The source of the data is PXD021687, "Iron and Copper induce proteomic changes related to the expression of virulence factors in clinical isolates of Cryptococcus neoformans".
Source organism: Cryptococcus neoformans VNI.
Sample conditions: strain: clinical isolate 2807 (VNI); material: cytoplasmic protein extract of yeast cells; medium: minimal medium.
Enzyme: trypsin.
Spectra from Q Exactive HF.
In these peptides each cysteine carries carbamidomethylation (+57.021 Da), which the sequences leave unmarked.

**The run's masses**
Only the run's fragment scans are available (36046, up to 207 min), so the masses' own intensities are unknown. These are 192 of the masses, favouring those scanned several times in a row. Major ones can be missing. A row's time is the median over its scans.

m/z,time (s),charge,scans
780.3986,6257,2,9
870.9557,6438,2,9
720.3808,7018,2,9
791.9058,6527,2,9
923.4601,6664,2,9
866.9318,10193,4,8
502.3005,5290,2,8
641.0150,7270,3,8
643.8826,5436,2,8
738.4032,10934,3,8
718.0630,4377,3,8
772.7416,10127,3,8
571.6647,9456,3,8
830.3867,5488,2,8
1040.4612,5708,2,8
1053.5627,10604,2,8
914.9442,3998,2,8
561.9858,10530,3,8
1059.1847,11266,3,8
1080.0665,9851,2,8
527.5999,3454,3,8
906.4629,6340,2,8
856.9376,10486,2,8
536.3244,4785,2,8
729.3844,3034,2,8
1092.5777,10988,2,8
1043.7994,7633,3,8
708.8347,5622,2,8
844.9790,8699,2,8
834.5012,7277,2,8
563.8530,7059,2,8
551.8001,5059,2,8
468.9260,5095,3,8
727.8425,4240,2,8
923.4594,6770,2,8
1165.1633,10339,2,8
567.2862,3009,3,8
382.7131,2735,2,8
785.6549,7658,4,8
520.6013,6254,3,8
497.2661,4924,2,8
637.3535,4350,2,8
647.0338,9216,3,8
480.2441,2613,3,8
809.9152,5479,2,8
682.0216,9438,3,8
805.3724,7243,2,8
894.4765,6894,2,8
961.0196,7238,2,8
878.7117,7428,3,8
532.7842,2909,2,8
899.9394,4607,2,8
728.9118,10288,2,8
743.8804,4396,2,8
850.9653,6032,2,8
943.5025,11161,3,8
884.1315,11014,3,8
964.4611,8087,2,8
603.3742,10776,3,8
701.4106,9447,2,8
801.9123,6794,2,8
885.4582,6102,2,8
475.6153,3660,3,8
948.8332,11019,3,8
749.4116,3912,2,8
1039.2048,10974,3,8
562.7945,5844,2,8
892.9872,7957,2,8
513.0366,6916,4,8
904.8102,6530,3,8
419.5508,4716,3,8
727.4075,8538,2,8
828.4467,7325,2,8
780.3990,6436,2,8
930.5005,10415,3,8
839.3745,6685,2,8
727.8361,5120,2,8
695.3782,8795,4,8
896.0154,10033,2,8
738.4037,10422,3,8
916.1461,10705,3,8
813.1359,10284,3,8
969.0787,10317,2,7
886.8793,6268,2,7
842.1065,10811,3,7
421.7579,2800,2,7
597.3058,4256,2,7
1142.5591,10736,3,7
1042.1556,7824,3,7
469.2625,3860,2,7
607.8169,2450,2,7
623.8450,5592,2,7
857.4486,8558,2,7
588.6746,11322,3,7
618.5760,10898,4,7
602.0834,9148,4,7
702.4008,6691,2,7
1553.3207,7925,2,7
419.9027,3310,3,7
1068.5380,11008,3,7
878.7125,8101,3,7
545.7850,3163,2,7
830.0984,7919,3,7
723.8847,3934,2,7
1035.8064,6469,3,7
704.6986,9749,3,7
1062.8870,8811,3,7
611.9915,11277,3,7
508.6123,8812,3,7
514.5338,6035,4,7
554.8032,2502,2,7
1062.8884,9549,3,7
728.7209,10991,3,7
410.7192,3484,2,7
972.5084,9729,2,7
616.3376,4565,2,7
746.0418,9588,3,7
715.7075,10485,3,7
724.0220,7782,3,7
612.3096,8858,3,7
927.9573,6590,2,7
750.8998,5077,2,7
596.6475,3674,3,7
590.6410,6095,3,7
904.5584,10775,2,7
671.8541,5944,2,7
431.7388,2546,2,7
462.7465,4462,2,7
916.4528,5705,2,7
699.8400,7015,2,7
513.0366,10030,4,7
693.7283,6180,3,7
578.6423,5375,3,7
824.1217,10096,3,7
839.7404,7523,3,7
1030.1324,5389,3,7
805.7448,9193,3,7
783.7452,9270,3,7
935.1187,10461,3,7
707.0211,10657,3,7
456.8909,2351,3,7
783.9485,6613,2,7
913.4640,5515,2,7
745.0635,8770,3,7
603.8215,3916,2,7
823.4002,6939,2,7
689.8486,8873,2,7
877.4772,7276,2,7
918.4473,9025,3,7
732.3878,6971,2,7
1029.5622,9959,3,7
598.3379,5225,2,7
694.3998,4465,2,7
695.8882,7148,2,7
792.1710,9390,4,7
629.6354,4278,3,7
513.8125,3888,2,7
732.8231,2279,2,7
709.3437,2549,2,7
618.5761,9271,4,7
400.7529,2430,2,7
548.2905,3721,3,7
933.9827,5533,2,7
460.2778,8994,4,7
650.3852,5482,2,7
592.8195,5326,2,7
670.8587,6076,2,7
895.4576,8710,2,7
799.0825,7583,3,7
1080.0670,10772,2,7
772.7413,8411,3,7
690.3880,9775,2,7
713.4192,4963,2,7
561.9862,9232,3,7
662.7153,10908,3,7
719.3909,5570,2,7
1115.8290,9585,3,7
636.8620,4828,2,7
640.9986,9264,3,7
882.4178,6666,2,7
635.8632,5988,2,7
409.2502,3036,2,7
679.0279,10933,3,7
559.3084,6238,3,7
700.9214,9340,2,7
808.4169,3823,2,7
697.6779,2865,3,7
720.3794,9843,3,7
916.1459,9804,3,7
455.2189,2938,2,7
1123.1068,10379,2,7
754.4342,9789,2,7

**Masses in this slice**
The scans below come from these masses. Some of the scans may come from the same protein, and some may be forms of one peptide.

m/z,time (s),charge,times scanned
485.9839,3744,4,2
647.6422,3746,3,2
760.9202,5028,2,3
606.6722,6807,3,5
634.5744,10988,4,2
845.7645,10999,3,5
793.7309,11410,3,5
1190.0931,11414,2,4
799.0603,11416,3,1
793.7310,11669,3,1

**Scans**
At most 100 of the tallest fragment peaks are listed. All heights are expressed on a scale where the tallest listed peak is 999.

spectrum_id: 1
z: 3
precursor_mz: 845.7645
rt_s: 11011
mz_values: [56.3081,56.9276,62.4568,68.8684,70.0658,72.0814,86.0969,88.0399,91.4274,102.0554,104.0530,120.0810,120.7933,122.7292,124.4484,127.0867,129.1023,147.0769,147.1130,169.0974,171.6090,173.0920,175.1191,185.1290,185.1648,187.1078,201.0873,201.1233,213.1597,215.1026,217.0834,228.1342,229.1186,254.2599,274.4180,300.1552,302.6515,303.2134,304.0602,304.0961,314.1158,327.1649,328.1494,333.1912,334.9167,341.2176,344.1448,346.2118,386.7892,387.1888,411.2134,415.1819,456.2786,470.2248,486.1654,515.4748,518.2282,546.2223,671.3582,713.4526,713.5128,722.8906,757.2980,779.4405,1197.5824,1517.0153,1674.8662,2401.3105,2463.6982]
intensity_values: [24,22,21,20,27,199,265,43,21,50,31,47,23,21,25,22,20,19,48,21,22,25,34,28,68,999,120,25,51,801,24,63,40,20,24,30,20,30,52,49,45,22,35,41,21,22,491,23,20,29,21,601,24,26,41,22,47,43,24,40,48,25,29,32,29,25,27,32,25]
Peak annotations: y1 = 175.1191, y2 = 303.2134, y13 2+ = 722.8906, b2 = 215.1026, b3 = 344.1448, b4 = 415.1819, b5 = 546.2223, a1 = 88.0399, a2 = 187.1078, a4 = 387.1888, a5 = 518.2282, internal EA-CO = 173.0920, internal EA = 201.0873, internal SL = 201.1233, internal VE = 229.1186, internal VEA = 300.1552, internal MGD = 304.0961, V immonium = 72.0814, L/I immonium = 86.0969, E immonium = 102.0554, M immonium = 104.0530, F immonium = 120.0810
Proposed sequence: DVEAMGDFLLEQLTSLGVNAEKR (strong, 90%)
Source protein: Glutamate carboxypeptidase (CNAG_00176, J9VDE9)

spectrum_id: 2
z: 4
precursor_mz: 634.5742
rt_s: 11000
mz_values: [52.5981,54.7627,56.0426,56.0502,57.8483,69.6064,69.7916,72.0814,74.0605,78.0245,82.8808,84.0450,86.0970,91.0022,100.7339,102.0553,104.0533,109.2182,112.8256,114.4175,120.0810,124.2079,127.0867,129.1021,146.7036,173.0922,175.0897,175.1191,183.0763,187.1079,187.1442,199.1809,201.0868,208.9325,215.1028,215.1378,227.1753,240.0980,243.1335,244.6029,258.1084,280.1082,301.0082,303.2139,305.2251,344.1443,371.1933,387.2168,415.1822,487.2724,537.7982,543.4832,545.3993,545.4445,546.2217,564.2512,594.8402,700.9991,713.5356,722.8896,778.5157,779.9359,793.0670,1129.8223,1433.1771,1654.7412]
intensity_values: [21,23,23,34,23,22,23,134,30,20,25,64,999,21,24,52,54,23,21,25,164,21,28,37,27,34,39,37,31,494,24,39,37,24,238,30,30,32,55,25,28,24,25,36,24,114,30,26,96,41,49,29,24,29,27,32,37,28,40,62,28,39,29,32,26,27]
The same neutral mass as scan 1, at another charge and at about the same time. Recurring here: scan 1's b2, b3, b4, b5, y1, y2 and y13 2+.
Peak annotations: y1 = 175.1191, y2 = 303.2139, y7 2+ = 387.2168, y9 2+ = 487.2724, y10 2+ = 537.7982, y13 2+ = 722.8896, b2 = 215.1028, b3 = 344.1443, b4 = 415.1822, b5 = 546.2217, a2 = 187.1079, internal EA-CO = 173.0922, internal EA-H2O = 183.0763, internal LT-CO = 187.1442, internal LL-CO = 199.1809, internal EA = 201.0868, internal LT = 215.1378, internal LL = 227.1753, internal EQ-H2O = 240.0980, internal LE = 243.1335, internal EQ = 258.1084, internal LEQ = 371.1933, V immonium = 72.0814, T immonium = 74.0605, E-H2O immonium = 84.0450, L/I immonium = 86.0970, E immonium = 102.0553, M immonium = 104.0533, F immonium = 120.0810
Proposed sequence: DVEAMGDFLLEQLTSLGVNAEKR (strong, 90%)
Source protein: Glutamate carboxypeptidase (CNAG_00176, J9VDE9)

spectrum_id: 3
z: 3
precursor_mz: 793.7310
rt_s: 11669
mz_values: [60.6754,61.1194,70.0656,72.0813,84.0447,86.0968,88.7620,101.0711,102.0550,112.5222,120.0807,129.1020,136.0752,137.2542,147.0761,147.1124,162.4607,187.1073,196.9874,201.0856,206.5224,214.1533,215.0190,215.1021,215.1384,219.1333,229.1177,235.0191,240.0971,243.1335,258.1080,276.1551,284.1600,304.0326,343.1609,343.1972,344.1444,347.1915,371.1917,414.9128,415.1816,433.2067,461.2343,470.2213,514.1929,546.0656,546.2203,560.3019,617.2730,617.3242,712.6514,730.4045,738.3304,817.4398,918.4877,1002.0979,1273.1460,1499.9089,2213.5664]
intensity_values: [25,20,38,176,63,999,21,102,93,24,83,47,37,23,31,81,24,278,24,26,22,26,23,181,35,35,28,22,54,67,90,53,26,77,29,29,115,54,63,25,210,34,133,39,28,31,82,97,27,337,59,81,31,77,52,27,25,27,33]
Relative to scan 2, this peptide measures about 156.10 Da lighter. The peaks in common include that scan's b2, b3, b4 and b5. Moved by the same mass: that scan's y2 to 147.1124 (y1 here).
Peak annotations: y1 = 147.1124, y2 = 276.1551, y3 = 347.1915, y4 = 461.2343, y5 = 560.3019, y6 = 617.3242, y7 = 730.4045, y8 = 817.4398, y9 = 918.4877, b2 = 215.1021, b3 = 344.1444, b4 = 415.1816, b5 = 546.2203, y1-H2O = 129.1020, a2 = 187.1073, internal EA = 201.0856, internal LT = 215.1384, internal VE = 229.1177, internal EQ-H2O = 240.0971, internal LE = 243.1335, internal EQ = 258.1080, internal QLT = 343.1972, internal LEQ = 371.1917, internal GDFL = 433.2067, V immonium = 72.0813, E-H2O immonium = 84.0447, L/I immonium = 86.0968, Q immonium = 101.0711, E immonium = 102.0550, F immonium = 120.0807
Proposed sequence: DVEAMGDFLLEQLTSLGVNAEK (very strong, 99%)
Source protein: Glutamate carboxypeptidase (CNAG_00176, J9VDE9)

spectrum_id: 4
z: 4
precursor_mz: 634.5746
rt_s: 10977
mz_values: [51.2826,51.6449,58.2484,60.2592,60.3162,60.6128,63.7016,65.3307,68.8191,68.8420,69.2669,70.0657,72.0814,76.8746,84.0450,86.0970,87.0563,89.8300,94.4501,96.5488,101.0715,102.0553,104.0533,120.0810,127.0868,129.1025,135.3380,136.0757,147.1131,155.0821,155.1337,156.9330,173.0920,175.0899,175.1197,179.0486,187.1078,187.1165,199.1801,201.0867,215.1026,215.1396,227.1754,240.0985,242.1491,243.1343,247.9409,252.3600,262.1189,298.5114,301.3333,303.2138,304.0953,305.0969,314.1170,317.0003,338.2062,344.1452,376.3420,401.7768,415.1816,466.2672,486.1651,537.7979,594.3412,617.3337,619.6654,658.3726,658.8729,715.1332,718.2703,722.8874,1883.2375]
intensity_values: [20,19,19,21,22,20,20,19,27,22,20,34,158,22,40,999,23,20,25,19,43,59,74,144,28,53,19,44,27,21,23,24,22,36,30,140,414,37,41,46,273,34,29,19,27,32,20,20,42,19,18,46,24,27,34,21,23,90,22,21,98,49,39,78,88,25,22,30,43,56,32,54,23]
The same precursor as scan 2 and at about the same time. Recurring here: that scan's b2, b3, b4, y1, y2, y10 2+ and y13 2+.
Peak annotations: y1 = 175.1197, y2 = 303.2138, y5 = 617.3337, y10 2+ = 537.7979, y11 2+ = 594.3412, y12 2+ = 658.3726, y13 2+ = 722.8874, b2 = 215.1026, b3 = 344.1452, b4 = 415.1816, b7 = 718.2703, a2 = 187.1078, internal EA-CO = 173.0920, internal LL-CO = 199.1801, internal EA = 201.0867, internal LT = 215.1396, internal LL = 227.1754, internal QL = 242.1491, internal LE = 243.1343, internal MGD = 304.0953, V immonium = 72.0814, E-H2O immonium = 84.0450, L/I immonium = 86.0970, N immonium = 87.0563, Q immonium = 101.0715, E immonium = 102.0553, M immonium = 104.0533, F immonium = 120.0810, y12 2+ 13C = 658.8729
Proposed sequence: DVEAMGDFLLEQLTSLGVNAEKR (very strong, 99%)
Source protein: Glutamate carboxypeptidase (CNAG_00176, J9VDE9)

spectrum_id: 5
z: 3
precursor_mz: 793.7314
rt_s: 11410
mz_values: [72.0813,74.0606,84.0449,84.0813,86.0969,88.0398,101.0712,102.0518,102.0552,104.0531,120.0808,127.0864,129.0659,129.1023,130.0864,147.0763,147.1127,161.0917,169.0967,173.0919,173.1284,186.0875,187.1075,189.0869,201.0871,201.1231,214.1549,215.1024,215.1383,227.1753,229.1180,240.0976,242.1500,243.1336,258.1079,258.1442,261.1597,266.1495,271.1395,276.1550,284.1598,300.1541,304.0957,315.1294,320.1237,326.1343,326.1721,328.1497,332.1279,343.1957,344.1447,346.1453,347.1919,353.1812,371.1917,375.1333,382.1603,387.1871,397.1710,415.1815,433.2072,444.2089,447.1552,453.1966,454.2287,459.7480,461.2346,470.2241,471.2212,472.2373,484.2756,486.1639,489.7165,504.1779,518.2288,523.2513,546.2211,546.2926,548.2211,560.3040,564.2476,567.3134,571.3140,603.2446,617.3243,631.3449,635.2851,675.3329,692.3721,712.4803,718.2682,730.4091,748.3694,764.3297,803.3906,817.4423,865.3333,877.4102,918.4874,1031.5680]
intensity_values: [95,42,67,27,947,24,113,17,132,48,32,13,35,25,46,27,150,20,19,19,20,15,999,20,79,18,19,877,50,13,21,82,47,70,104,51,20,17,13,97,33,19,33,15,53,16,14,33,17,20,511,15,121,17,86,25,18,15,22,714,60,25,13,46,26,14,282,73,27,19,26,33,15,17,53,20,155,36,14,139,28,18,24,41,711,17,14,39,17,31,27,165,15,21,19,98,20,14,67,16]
The same precursor as scan 3, but 4 min earlier. The peaks in common include scan 3's y2, y3, y4, y5, y6, y7, y8 and y9.
Peak annotations: y1 = 147.1127, y1 2+ = 74.0606, y2 = 276.1550, y3 = 347.1919, y4 = 461.2346, y5 = 560.3040, y6 = 617.3243, y7 = 730.4091, y8 = 817.4423, y9 = 918.4874, y9 2+ = 459.7480, y10 = 1031.5680, b2 = 215.1024, b3 = 344.1447, b4 = 415.1815, b5 = 546.2211, b6 = 603.2446, b7 = 718.2682, b8 = 865.3333, y1-H2O = 129.1023, y1-NH3 = 130.0864, y2-H2O = 258.1442, y4-NH3 = 444.2089, y11-H2O 2+ = 571.3140, y13-H2O 2+ = 692.3721, b3-H2O = 326.1343, b4-H2O = 397.1710, a1 = 88.0398, a2 = 187.1075, a4 = 387.1871, a5 = 518.2288, internal TS-CO = 161.0917, internal EA-CO = 173.0919, internal SL-CO = 173.1284, internal NA = 186.0875, internal TS = 189.0869, internal EA = 201.0871, internal SL = 201.1231, internal QL-CO = 214.1549, internal LT = 215.1383, internal LL = 227.1753, internal VE = 229.1180, internal EQ-H2O = 240.0976, internal QL = 242.1500, internal LE = 243.1336, internal EQ = 258.1079, internal FL = 261.1597, internal GVN = 271.1395, internal VEA = 300.1541, internal MGD = 304.0957, internal NAE = 315.1294, internal GDF = 320.1237, internal EAM = 332.1279, internal QLT = 343.1957, internal LEQ-H2O = 353.1812, internal LEQ = 371.1917, internal AMGD = 375.1333, internal GDFL = 433.2072, internal EQLT = 472.2373, internal LLEQ = 484.2756, V immonium = 72.0813, E-H2O immonium = 84.0449, K-NH3 immonium = 84.0813, L/I immonium = 86.0969, Q immonium = 101.0712, E immonium = 102.0552, M immonium = 104.0531, F immonium = 120.0808
Proposed sequence: DVEAMGDFLLEQLTSLGVNAEK (very strong, 99%)
Source protein: Glutamate carboxypeptidase (CNAG_00176, J9VDE9)

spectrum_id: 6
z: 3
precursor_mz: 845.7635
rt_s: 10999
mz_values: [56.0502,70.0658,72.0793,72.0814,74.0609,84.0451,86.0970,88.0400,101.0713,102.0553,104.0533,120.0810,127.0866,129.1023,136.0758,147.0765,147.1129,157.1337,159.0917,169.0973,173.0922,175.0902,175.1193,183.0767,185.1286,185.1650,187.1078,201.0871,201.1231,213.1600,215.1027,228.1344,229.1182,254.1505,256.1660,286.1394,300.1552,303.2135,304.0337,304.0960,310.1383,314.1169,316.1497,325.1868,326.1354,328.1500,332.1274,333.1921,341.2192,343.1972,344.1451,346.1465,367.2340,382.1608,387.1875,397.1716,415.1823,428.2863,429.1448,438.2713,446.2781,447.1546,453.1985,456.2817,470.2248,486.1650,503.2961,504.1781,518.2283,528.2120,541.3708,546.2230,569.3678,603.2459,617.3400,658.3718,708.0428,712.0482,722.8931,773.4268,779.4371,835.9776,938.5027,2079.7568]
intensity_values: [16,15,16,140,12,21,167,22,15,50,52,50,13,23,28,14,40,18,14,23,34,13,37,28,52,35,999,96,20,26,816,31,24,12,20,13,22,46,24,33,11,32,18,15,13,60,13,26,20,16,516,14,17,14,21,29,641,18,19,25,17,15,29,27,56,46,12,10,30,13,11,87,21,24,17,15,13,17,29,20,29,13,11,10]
Same neutral mass as scan 4, in a different charge state and at about the same time. Recurring here: scan 4's b2, b3, b4, y1, y2, y5, y12 2+ and y13 2+.
Peak annotations: y1 = 175.1193, y2 = 303.2135, y4 = 503.2961, y5 = 617.3400, y7 = 773.4268, y12 2+ = 658.3718, y13 2+ = 722.8931, y14 2+ = 779.4371, y15 2+ = 835.9776, b2 = 215.1027, b3 = 344.1451, b4 = 415.1823, b5 = 546.2230, b6 = 603.2459, b3-H2O = 326.1354, b4-H2O = 397.1716, b5-H2O = 528.2120, a1 = 88.0400, a2 = 187.1078, a3 = 316.1497, a4 = 387.1875, a5 = 518.2283, internal EA-CO = 173.0922, internal EA-H2O = 183.0767, internal EA = 201.0871, internal SL = 201.1231, internal VE = 229.1182, internal VEA = 300.1552, internal MGD = 304.0960, internal EAM-H2O = 314.1169, internal QLT-H2O = 325.1868, internal EAM = 332.1274, internal QLT = 343.1972, V immonium = 72.0814, T immonium = 74.0609, E-H2O immonium = 84.0451, L/I immonium = 86.0970, Q immonium = 101.0713, E immonium = 102.0553, M immonium = 104.0533, F immonium = 120.0810
Proposed sequence: DVEAMGDFLLEQLTSLGVNAEKR (very strong, 99%)
Source protein: Glutamate carboxypeptidase (CNAG_00176, J9VDE9)

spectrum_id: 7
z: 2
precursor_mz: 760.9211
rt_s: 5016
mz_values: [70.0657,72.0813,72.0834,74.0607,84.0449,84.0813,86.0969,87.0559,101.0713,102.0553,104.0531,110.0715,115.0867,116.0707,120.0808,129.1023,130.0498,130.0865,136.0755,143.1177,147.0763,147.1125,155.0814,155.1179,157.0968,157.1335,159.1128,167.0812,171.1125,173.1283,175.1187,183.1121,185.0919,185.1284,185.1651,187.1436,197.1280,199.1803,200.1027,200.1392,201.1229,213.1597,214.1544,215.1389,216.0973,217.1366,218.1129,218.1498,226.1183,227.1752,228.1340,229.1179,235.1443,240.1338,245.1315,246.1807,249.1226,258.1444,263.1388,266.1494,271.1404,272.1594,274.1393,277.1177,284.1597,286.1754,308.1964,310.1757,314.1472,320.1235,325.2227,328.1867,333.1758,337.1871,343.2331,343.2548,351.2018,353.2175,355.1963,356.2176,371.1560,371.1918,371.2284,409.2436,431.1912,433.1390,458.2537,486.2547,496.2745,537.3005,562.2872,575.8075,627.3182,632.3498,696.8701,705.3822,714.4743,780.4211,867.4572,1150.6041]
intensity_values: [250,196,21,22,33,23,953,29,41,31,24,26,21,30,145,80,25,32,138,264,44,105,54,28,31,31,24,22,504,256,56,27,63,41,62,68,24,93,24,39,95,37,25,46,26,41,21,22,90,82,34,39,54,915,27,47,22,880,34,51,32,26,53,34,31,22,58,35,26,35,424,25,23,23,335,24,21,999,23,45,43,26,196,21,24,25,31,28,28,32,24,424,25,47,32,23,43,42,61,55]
Peak annotations: y1 = 147.1125, y2 = 246.1807, y3 = 409.2436, y4 = 496.2745, y7 = 780.4211, y8 = 867.4572, y11 = 1150.6041, y11 2+ = 575.8075, y12 2+ = 632.3498, b2 = 171.1125, b3 = 258.1444, b4 = 371.2284, y1-H2O = 129.1023, y1-NH3 = 130.0865, b3-H2O = 240.1338, b4-H2O = 353.2175, b6-H2O = 537.3005, a2 = 143.1177, a4 = 343.2331, internal PS-CO = 157.0968, internal PS-H2O = 167.0812, internal SI-CO = 173.1283, internal SI-H2O = 183.1121, internal PS = 185.0919, internal NL-CO = 200.1392, internal SI = 201.1229, internal NL = 228.1340, internal YV-CO = 235.1443, internal YV = 263.1388, internal PSV-H2O = 266.1494, internal SVS = 274.1393, internal PSV = 284.1597, internal PSVS = 371.1918, P immonium = 70.0657, V immonium = 72.0813, K-NH3 immonium = 84.0813, L/I immonium = 86.0969, N immonium = 87.0559, Y immonium = 136.0755
Proposed sequence: AVSIPSVSGNLSYVK (very strong, 99%)
Source protein: Glutamate carboxypeptidase (CNAG_00176, J9VDE9)

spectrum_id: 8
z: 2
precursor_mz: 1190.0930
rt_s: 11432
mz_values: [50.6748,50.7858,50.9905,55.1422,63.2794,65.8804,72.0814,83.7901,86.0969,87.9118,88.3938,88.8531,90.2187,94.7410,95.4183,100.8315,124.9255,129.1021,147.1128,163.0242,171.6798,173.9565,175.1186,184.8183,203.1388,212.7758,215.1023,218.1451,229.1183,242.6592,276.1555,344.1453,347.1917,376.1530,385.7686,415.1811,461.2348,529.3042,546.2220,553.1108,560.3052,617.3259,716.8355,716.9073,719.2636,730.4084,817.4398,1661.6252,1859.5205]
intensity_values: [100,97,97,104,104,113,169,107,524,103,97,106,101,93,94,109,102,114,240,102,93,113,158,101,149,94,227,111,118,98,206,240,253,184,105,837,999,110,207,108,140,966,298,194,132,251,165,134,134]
The same neutral mass as scan 3, at another charge, but 4 min earlier. Recurring here: scan 3's y1, y2, y3, y4, y5, y6, y7 and y8.
Peak annotations: y1 = 147.1128, y2 = 276.1555, y3 = 347.1917, y4 = 461.2348, y5 = 560.3052, y6 = 617.3259, y7 = 730.4084, y8 = 817.4398, b2 = 215.1023, b3 = 344.1453, b4 = 415.1811, b5 = 546.2220, y1-H2O = 129.1021, internal VE = 229.1183, V immonium = 72.0814, L/I immonium = 86.0969
Proposed sequence: DVEAMGDFLLEQLTSLGVNAEK (very strong, 99%)
Source protein: Glutamate carboxypeptidase (CNAG_00176, J9VDE9)

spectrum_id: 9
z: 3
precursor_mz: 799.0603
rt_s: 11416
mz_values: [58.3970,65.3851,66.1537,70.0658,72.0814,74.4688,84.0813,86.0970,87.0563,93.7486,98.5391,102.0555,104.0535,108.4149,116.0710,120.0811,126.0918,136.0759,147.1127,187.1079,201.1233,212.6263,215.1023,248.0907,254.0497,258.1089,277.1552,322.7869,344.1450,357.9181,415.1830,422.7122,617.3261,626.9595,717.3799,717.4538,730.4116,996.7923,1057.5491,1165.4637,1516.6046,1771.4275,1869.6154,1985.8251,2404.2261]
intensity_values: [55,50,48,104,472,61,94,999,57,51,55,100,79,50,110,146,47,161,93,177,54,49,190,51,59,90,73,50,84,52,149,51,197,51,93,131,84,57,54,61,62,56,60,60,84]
Against scan 5, the neutral mass is about 15.99 Da heavier. Recurring here: scan 5's b2, b3, b4, y1, y6 and y7.
Peak annotations: y1 = 147.1127, y6 = 617.3261, y7 = 730.4116, b2 = 215.1023, b3 = 344.1450, b4 = 415.1830, a2 = 187.1079, internal SL = 201.1233, internal EQ = 258.1089, V immonium = 72.0814, K-NH3 immonium = 84.0813, L/I immonium = 86.0970, N immonium = 87.0563, E immonium = 102.0555, M immonium = 104.0535, F immonium = 120.0811
Proposed sequence: DVEAM[Oxidation]GDFLLEQLTSLGVNAEK (strong, 90%)
Source protein: Glutamate carboxypeptidase (CNAG_00176, J9VDE9)

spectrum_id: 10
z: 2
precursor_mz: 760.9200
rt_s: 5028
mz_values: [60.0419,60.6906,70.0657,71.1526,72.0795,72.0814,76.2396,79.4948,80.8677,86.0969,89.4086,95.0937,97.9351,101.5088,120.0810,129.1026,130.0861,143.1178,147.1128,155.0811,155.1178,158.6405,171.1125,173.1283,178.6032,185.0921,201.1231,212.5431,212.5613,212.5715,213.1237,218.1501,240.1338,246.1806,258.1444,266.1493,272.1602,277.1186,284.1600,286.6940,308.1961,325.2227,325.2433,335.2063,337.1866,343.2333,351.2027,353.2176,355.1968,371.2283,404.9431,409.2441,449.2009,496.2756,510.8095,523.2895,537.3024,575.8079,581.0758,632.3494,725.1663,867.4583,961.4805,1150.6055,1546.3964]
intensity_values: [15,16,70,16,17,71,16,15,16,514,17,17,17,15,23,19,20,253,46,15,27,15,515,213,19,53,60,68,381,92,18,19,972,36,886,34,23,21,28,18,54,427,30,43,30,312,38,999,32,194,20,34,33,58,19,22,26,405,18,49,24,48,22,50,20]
Same precursor as scan 7 and at about the same time. Recurring here: that scan's y1, y2, y3, y4, y8, y11, y11 2+ and y12 2+.
Peak annotations: y1 = 147.1128, y2 = 246.1806, y3 = 409.2441, y4 = 496.2756, y8 = 867.4583, y11 = 1150.6055, y11 2+ = 575.8079, y12 2+ = 632.3494, b2 = 171.1125, b3 = 258.1444, b4 = 371.2283, y1-H2O = 129.1026, y1-NH3 = 130.0861, b3-H2O = 240.1338, b4-H2O = 353.2176, b6-H2O = 537.3024, a2 = 143.1178, a4 = 343.2333, internal SI-CO = 173.1283, internal PS = 185.0921, internal SI = 201.1231, internal PSV-H2O = 266.1493, internal PSV = 284.1600, P immonium = 70.0657, V immonium = 72.0814, L/I immonium = 86.0969
Proposed sequence: AVSIPSVSGNLSYVK (very strong, 99%)
Source protein: Glutamate carboxypeptidase (CNAG_00176, J9VDE9)

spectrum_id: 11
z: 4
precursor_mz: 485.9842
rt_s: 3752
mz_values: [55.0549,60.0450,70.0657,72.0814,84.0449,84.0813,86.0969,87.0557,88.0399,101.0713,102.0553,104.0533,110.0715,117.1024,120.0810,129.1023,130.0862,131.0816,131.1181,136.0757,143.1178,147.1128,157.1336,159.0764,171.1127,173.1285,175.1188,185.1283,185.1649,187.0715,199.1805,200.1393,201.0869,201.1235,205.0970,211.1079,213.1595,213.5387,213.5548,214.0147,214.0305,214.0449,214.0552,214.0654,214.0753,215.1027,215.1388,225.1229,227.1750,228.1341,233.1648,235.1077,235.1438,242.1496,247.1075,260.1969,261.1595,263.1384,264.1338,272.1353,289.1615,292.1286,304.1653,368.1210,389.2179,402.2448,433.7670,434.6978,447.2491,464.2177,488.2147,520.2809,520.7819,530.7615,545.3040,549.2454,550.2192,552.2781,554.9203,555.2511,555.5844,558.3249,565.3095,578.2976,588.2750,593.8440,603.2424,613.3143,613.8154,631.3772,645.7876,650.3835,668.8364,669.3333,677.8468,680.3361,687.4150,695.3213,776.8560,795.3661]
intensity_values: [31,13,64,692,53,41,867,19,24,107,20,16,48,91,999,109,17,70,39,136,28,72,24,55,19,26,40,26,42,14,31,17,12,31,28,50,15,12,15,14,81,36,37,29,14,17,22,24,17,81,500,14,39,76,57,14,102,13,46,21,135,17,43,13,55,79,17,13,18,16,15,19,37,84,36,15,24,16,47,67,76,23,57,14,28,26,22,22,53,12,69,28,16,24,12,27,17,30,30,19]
Peak annotations: y1 = 175.1188, y2 = 289.1615, y3 = 402.2448, y4 = 565.3095, y5 = 680.3361, y6 = 795.3661, y8 2+ = 530.7615, y9 2+ = 588.2750, y10 2+ = 645.7876, y11 2+ = 695.3213, y12 2+ = 776.8560, b2 = 261.1595, b3 = 389.2179, b4 = 552.2781, y2-NH3 = 272.1353, a2 = 233.1648, internal IN-CO = 200.1393, internal VD = 215.1027, internal IN = 228.1341, internal YV-CO = 235.1438, internal LQ = 242.1496, internal YV = 263.1384, internal QY-CO = 264.1338, internal QY = 292.1286, internal DDH = 368.1210, V immonium = 72.0814, Q-NH3 immonium = 84.0449, K-NH3 immonium = 84.0813, L/I immonium = 86.0969, N immonium = 87.0557, D immonium = 88.0399, Q immonium = 101.0713, H immonium = 110.0715, F immonium = 120.0810, Y immonium = 136.0757
Proposed sequence: FLQYVDDHKDDYINR (very strong, 99%)
Source protein: Glutamate carboxypeptidase (CNAG_00176, J9VDE9)

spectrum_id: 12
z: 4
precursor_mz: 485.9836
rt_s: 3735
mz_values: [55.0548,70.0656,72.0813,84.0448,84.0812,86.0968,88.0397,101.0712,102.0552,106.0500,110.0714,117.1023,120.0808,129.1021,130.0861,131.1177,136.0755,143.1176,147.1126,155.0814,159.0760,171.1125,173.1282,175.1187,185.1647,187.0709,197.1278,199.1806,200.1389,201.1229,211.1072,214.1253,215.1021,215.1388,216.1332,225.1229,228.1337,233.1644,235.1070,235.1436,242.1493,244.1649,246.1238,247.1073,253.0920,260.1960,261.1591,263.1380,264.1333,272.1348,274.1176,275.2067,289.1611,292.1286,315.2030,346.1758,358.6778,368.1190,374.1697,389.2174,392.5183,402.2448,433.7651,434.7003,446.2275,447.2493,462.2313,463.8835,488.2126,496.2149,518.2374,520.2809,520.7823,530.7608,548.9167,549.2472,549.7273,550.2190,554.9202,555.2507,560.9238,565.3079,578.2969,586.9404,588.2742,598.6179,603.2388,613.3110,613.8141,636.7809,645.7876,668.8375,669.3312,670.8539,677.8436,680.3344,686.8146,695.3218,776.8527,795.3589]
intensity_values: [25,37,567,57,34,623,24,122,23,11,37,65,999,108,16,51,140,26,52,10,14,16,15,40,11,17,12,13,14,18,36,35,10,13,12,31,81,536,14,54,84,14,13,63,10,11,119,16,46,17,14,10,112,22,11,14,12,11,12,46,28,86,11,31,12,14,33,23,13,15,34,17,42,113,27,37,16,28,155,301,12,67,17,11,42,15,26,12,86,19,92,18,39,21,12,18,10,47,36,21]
The same precursor as scan 11 and at about the same time. Recurring here: that scan's y4, y5, y6, y8 2+, y9 2+, y10 2+, y11 2+ and y12 2+.
Peak annotations: y1 = 175.1187, y2 = 289.1611, y3 = 402.2448, y4 = 565.3079, y5 = 680.3344, y6 = 795.3589, y7 2+ = 462.2313, y8 2+ = 530.7608, y9 2+ = 588.2742, y9 3+ = 392.5183, y10 2+ = 645.7876, y11 2+ = 695.3218, y11 3+ = 463.8835, y12 2+ = 776.8527, y12 3+ = 518.2374, y13 3+ = 560.9238, y14 3+ = 598.6179, b2 = 261.1591, b3 = 389.2174, y2-NH3 = 272.1348, y10-H2O 2+ = 636.7809, y11-NH3 2+ = 686.8146, a2 = 233.1644, internal IN-CO = 200.1389, internal VD = 215.1021, internal IN = 228.1337, internal YV-CO = 235.1436, internal LQ = 242.1493, internal DH = 253.0920, internal YV = 263.1380, internal QY-CO = 264.1333, internal QY = 292.1286, internal DDH = 368.1190, internal DDHK = 496.2149, V immonium = 72.0813, Q-NH3 immonium = 84.0448, K-NH3 immonium = 84.0812, L/I immonium = 86.0968, D immonium = 88.0397, Q immonium = 101.0712, H immonium = 110.0714, F immonium = 120.0808, Y immonium = 136.0755
Proposed sequence: FLQYVDDHKDDYINR (very strong, 99%)
Source protein: Glutamate carboxypeptidase (CNAG_00176, J9VDE9)

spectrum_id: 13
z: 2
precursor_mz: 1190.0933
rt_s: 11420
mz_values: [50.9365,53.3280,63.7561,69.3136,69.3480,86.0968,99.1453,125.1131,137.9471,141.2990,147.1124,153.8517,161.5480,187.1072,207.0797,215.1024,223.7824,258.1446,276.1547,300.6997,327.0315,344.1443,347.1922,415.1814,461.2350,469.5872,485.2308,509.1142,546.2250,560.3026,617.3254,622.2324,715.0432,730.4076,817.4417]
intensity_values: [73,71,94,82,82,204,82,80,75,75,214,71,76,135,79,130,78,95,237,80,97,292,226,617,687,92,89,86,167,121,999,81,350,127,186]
The same neutral mass as scan 5, in a different charge state and at about the same time. Recurring here: that scan's y1, y2, y3, y4, y5, y6, y7 and y8.
Peak annotations: y1 = 147.1124, y2 = 276.1547, y3 = 347.1922, y4 = 461.2350, y5 = 560.3026, y6 = 617.3254, y7 = 730.4076, y8 = 817.4417, b2 = 215.1024, b3 = 344.1443, b4 = 415.1814, b5 = 546.2250, y2-H2O = 258.1446, a2 = 187.1072, L/I immonium = 86.0968
Proposed sequence: DVEAMGDFLLEQLTSLGVNAEK (very strong, 99%)
Source protein: Glutamate carboxypeptidase (CNAG_00176, J9VDE9)

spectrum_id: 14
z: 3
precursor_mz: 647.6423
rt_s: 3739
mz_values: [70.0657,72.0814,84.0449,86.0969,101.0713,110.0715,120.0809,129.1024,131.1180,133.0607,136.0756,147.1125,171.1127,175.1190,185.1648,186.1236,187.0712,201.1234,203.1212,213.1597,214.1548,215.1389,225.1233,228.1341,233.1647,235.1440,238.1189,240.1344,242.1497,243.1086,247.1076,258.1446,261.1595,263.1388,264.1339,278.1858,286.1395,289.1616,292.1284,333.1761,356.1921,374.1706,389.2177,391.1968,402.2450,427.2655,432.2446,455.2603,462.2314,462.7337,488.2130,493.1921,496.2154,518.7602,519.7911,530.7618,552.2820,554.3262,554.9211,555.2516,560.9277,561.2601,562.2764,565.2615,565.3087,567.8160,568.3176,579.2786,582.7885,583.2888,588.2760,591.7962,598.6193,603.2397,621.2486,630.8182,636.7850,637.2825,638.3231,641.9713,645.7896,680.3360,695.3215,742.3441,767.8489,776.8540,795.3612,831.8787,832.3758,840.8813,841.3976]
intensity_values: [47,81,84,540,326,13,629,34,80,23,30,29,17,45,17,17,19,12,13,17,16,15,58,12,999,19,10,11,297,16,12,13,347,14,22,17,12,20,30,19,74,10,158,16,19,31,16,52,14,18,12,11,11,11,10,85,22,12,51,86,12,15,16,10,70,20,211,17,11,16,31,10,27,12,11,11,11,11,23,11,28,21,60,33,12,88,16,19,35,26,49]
The same neutral mass as scan 12, in a different charge state and at about the same time. Shared peaks include scan 12's y7 2+, y8 2+, y9 2+, y10 2+, y11 2+, y12 2+, y13 3+ and y14 3+.
Peak annotations: y1 = 175.1190, y2 = 289.1616, y3 = 402.2450, y4 = 565.3087, y5 = 680.3360, y6 = 795.3612, y7 2+ = 462.2314, y8 2+ = 530.7618, y9 2+ = 588.2760, y10 2+ = 645.7896, y11 2+ = 695.3215, y12 2+ = 776.8540, y13 2+ = 840.8813, y13 3+ = 560.9277, y14 3+ = 598.6193, b2 = 261.1595, b3 = 389.2177, b4 = 552.2820, y10-H2O 2+ = 636.7850, y12-H2O 2+ = 767.8489, y13-H2O 2+ = 831.8787, y13-NH3 2+ = 832.3758, a2 = 233.1647, prec-NH3 3+ = 641.9713, internal IN = 228.1341, internal YV-CO = 235.1440, internal YV = 263.1388, internal QY-CO = 264.1339, internal QY = 292.1284, internal QYV = 391.1968, internal YVDD = 493.1921, internal DDHK = 496.2154, V immonium = 72.0814, Q-NH3 immonium = 84.0449, L/I immonium = 86.0969, Q immonium = 101.0713, H immonium = 110.0715, F immonium = 120.0809, Y immonium = 136.0756, y13 3+ 13C = 561.2601, y10-H2O 2+ 13C = 637.2825
Proposed sequence: FLQYVDDHKDDYINR (very strong, 99%)
Source protein: Glutamate carboxypeptidase (CNAG_00176, J9VDE9)
Further peaks fit a co-eluting peptide: IQNVVYM[Oxidation]VGEK (2+), giving y1 = 147.1125, b2 = 242.1497, y3 = 333.1761, b3 = 356.1921, y4 = 432.2446, b4 = 455.2603, b5 = 554.3262, y5 = 579.2786, y6 = 742.3441

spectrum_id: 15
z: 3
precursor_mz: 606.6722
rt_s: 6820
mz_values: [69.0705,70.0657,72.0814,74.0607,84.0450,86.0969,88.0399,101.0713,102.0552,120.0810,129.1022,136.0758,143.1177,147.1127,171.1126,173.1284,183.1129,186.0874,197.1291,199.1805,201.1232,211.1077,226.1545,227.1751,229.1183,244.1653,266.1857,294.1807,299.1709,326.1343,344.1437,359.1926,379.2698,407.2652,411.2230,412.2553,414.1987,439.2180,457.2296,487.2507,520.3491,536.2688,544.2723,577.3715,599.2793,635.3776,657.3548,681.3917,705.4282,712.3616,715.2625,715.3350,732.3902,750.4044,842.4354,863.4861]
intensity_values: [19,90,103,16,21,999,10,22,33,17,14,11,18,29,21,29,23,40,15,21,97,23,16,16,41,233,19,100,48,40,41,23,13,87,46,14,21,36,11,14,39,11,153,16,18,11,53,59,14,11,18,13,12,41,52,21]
Peak annotations: y1 = 147.1127, y1 2+ = 74.0607, y2 = 244.1653, y3 = 359.1926, y4 = 487.2507, y5 = 544.2723, y6 = 657.3548, y8 = 842.4354, y13 2+ = 681.3917, b2 = 229.1183, b3 = 344.1437, b4 = 457.2296, b7 = 750.4044, b8 = 863.4861, y1-H2O = 129.1022, y2-H2O = 226.1545, b2-H2O = 211.1077, b3-H2O = 326.1343, b4-H2O = 439.2180, b5-H2O = 536.2688, b7-H2O = 732.3902, a1 = 102.0552, a2 = 201.1232, internal IG-CO = 143.1177, internal IG = 171.1126, internal GQ = 186.0874, internal PV = 197.1291, internal II-CO = 199.1805, internal II = 227.1751, internal PPV = 294.1807, internal IGQ = 299.1709, internal LPPV = 407.2652, internal IIGQ = 412.2553, internal IGQD = 414.1987, internal PPVII = 520.3491, internal PPVIIG = 577.3715, P immonium = 70.0657, V immonium = 72.0814, E-H2O immonium = 84.0450, L/I immonium = 86.0969, D immonium = 88.0399, Q immonium = 101.0713
Proposed sequence: EVDLPPVIIGQIGQDPK (very strong, 99%)
Source protein: Glutamate carboxypeptidase (CNAG_00176, J9VDE9)

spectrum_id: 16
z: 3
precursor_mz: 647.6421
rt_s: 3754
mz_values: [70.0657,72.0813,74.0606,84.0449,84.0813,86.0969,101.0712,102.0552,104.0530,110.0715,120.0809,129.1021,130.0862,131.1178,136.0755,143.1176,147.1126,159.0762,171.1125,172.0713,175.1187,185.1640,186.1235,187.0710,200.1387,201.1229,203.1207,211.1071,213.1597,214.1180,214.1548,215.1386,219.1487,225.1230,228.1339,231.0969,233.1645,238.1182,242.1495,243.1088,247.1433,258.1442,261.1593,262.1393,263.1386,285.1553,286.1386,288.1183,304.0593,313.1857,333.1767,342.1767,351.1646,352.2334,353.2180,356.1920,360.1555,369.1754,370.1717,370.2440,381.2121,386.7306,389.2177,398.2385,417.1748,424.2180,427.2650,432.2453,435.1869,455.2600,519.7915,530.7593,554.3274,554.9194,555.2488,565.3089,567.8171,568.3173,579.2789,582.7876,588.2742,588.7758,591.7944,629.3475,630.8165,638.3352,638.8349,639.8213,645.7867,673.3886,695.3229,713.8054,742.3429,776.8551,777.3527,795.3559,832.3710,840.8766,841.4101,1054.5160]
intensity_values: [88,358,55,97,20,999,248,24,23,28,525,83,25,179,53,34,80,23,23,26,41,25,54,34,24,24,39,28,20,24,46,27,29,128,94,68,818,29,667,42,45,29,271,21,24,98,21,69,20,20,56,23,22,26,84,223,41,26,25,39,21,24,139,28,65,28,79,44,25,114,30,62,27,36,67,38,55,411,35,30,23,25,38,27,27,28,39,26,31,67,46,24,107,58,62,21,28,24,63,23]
The same precursor as scan 14 and at about the same time. Shared peaks include that scan's y4, y6, y8 2+, y9 2+, y10 2+, y11 2+, y12 2+ and y13 2+.
Peak annotations: y1 = 175.1187, y4 = 565.3089, y6 = 795.3559, y8 2+ = 530.7593, y9 2+ = 588.2742, y10 2+ = 645.7867, y11 2+ = 695.3229, y12 2+ = 776.8551, y13 2+ = 840.8766, b2 = 261.1593, b3 = 389.2177, y6-H2O = 777.3527, y13-NH3 2+ = 832.3710, a2 = 233.1645, internal IN-CO = 200.1387, internal IN = 228.1339, internal YV = 263.1386, V immonium = 72.0813, Q-NH3 immonium = 84.0449, K-NH3 immonium = 84.0813, L/I immonium = 86.0969, Q immonium = 101.0712, H immonium = 110.0715, F immonium = 120.0809, Y immonium = 136.0755, y9 2+ 13C = 588.7758
Proposed sequence: FLQYVDDHKDDYINR (very strong, 99%)
Source protein: Glutamate carboxypeptidase (CNAG_00176, J9VDE9)
Further peaks fit a co-eluting peptide: IQNVVYM[Oxidation]VGEK (2+), giving y1 = 147.1126, b2 = 242.1495, y3 = 333.1767, b3 = 356.1920, y4 = 432.2453, b4 = 455.2600, b5 = 554.3274, y5 = 579.2789, y6 = 742.3429, y7 = 841.4101, y9 = 1054.5160

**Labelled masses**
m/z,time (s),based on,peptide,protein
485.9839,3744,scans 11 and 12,FLQYVDDHKDDYINR,Glutamate carboxypeptidase (J9VDE9)
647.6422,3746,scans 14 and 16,FLQYVDDHKDDYINR,Glutamate carboxypeptidase (J9VDE9)
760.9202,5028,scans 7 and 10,AVSIPSVSGNLSYVK,Glutamate carboxypeptidase (J9VDE9)
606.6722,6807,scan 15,EVDLPPVIIGQIGQDPK,Glutamate carboxypeptidase (J9VDE9)
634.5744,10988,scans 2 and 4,DVEAMGDFLLEQLTSLGVNAEKR,Glutamate carboxypeptidase (J9VDE9)
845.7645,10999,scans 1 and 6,DVEAMGDFLLEQLTSLGVNAEKR,Glutamate carboxypeptidase (J9VDE9)
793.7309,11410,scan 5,DVEAMGDFLLEQLTSLGVNAEK,Glutamate carboxypeptidase (J9VDE9)
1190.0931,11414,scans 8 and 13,DVEAMGDFLLEQLTSLGVNAEK,Glutamate carboxypeptidase (J9VDE9)
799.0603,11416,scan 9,DVEAM[Oxidation]GDFLLEQLTSLGVNAEK,Glutamate carboxypeptidase (J9VDE9)
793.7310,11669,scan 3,DVEAMGDFLLEQLTSLGVNAEK,Glutamate carboxypeptidase (J9VDE9)

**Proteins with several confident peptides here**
- Scans 1, 2, 3, 4, 5, 6, 7, 8, 9, 10, 11, 12, 13, 14, 15 and 16: 5 peptides of Glutamate carboxypeptidase (CNAG_00176, J9VDE9). These scans cover residues 6-20, 24-61 and 72-88 of its 476 residues.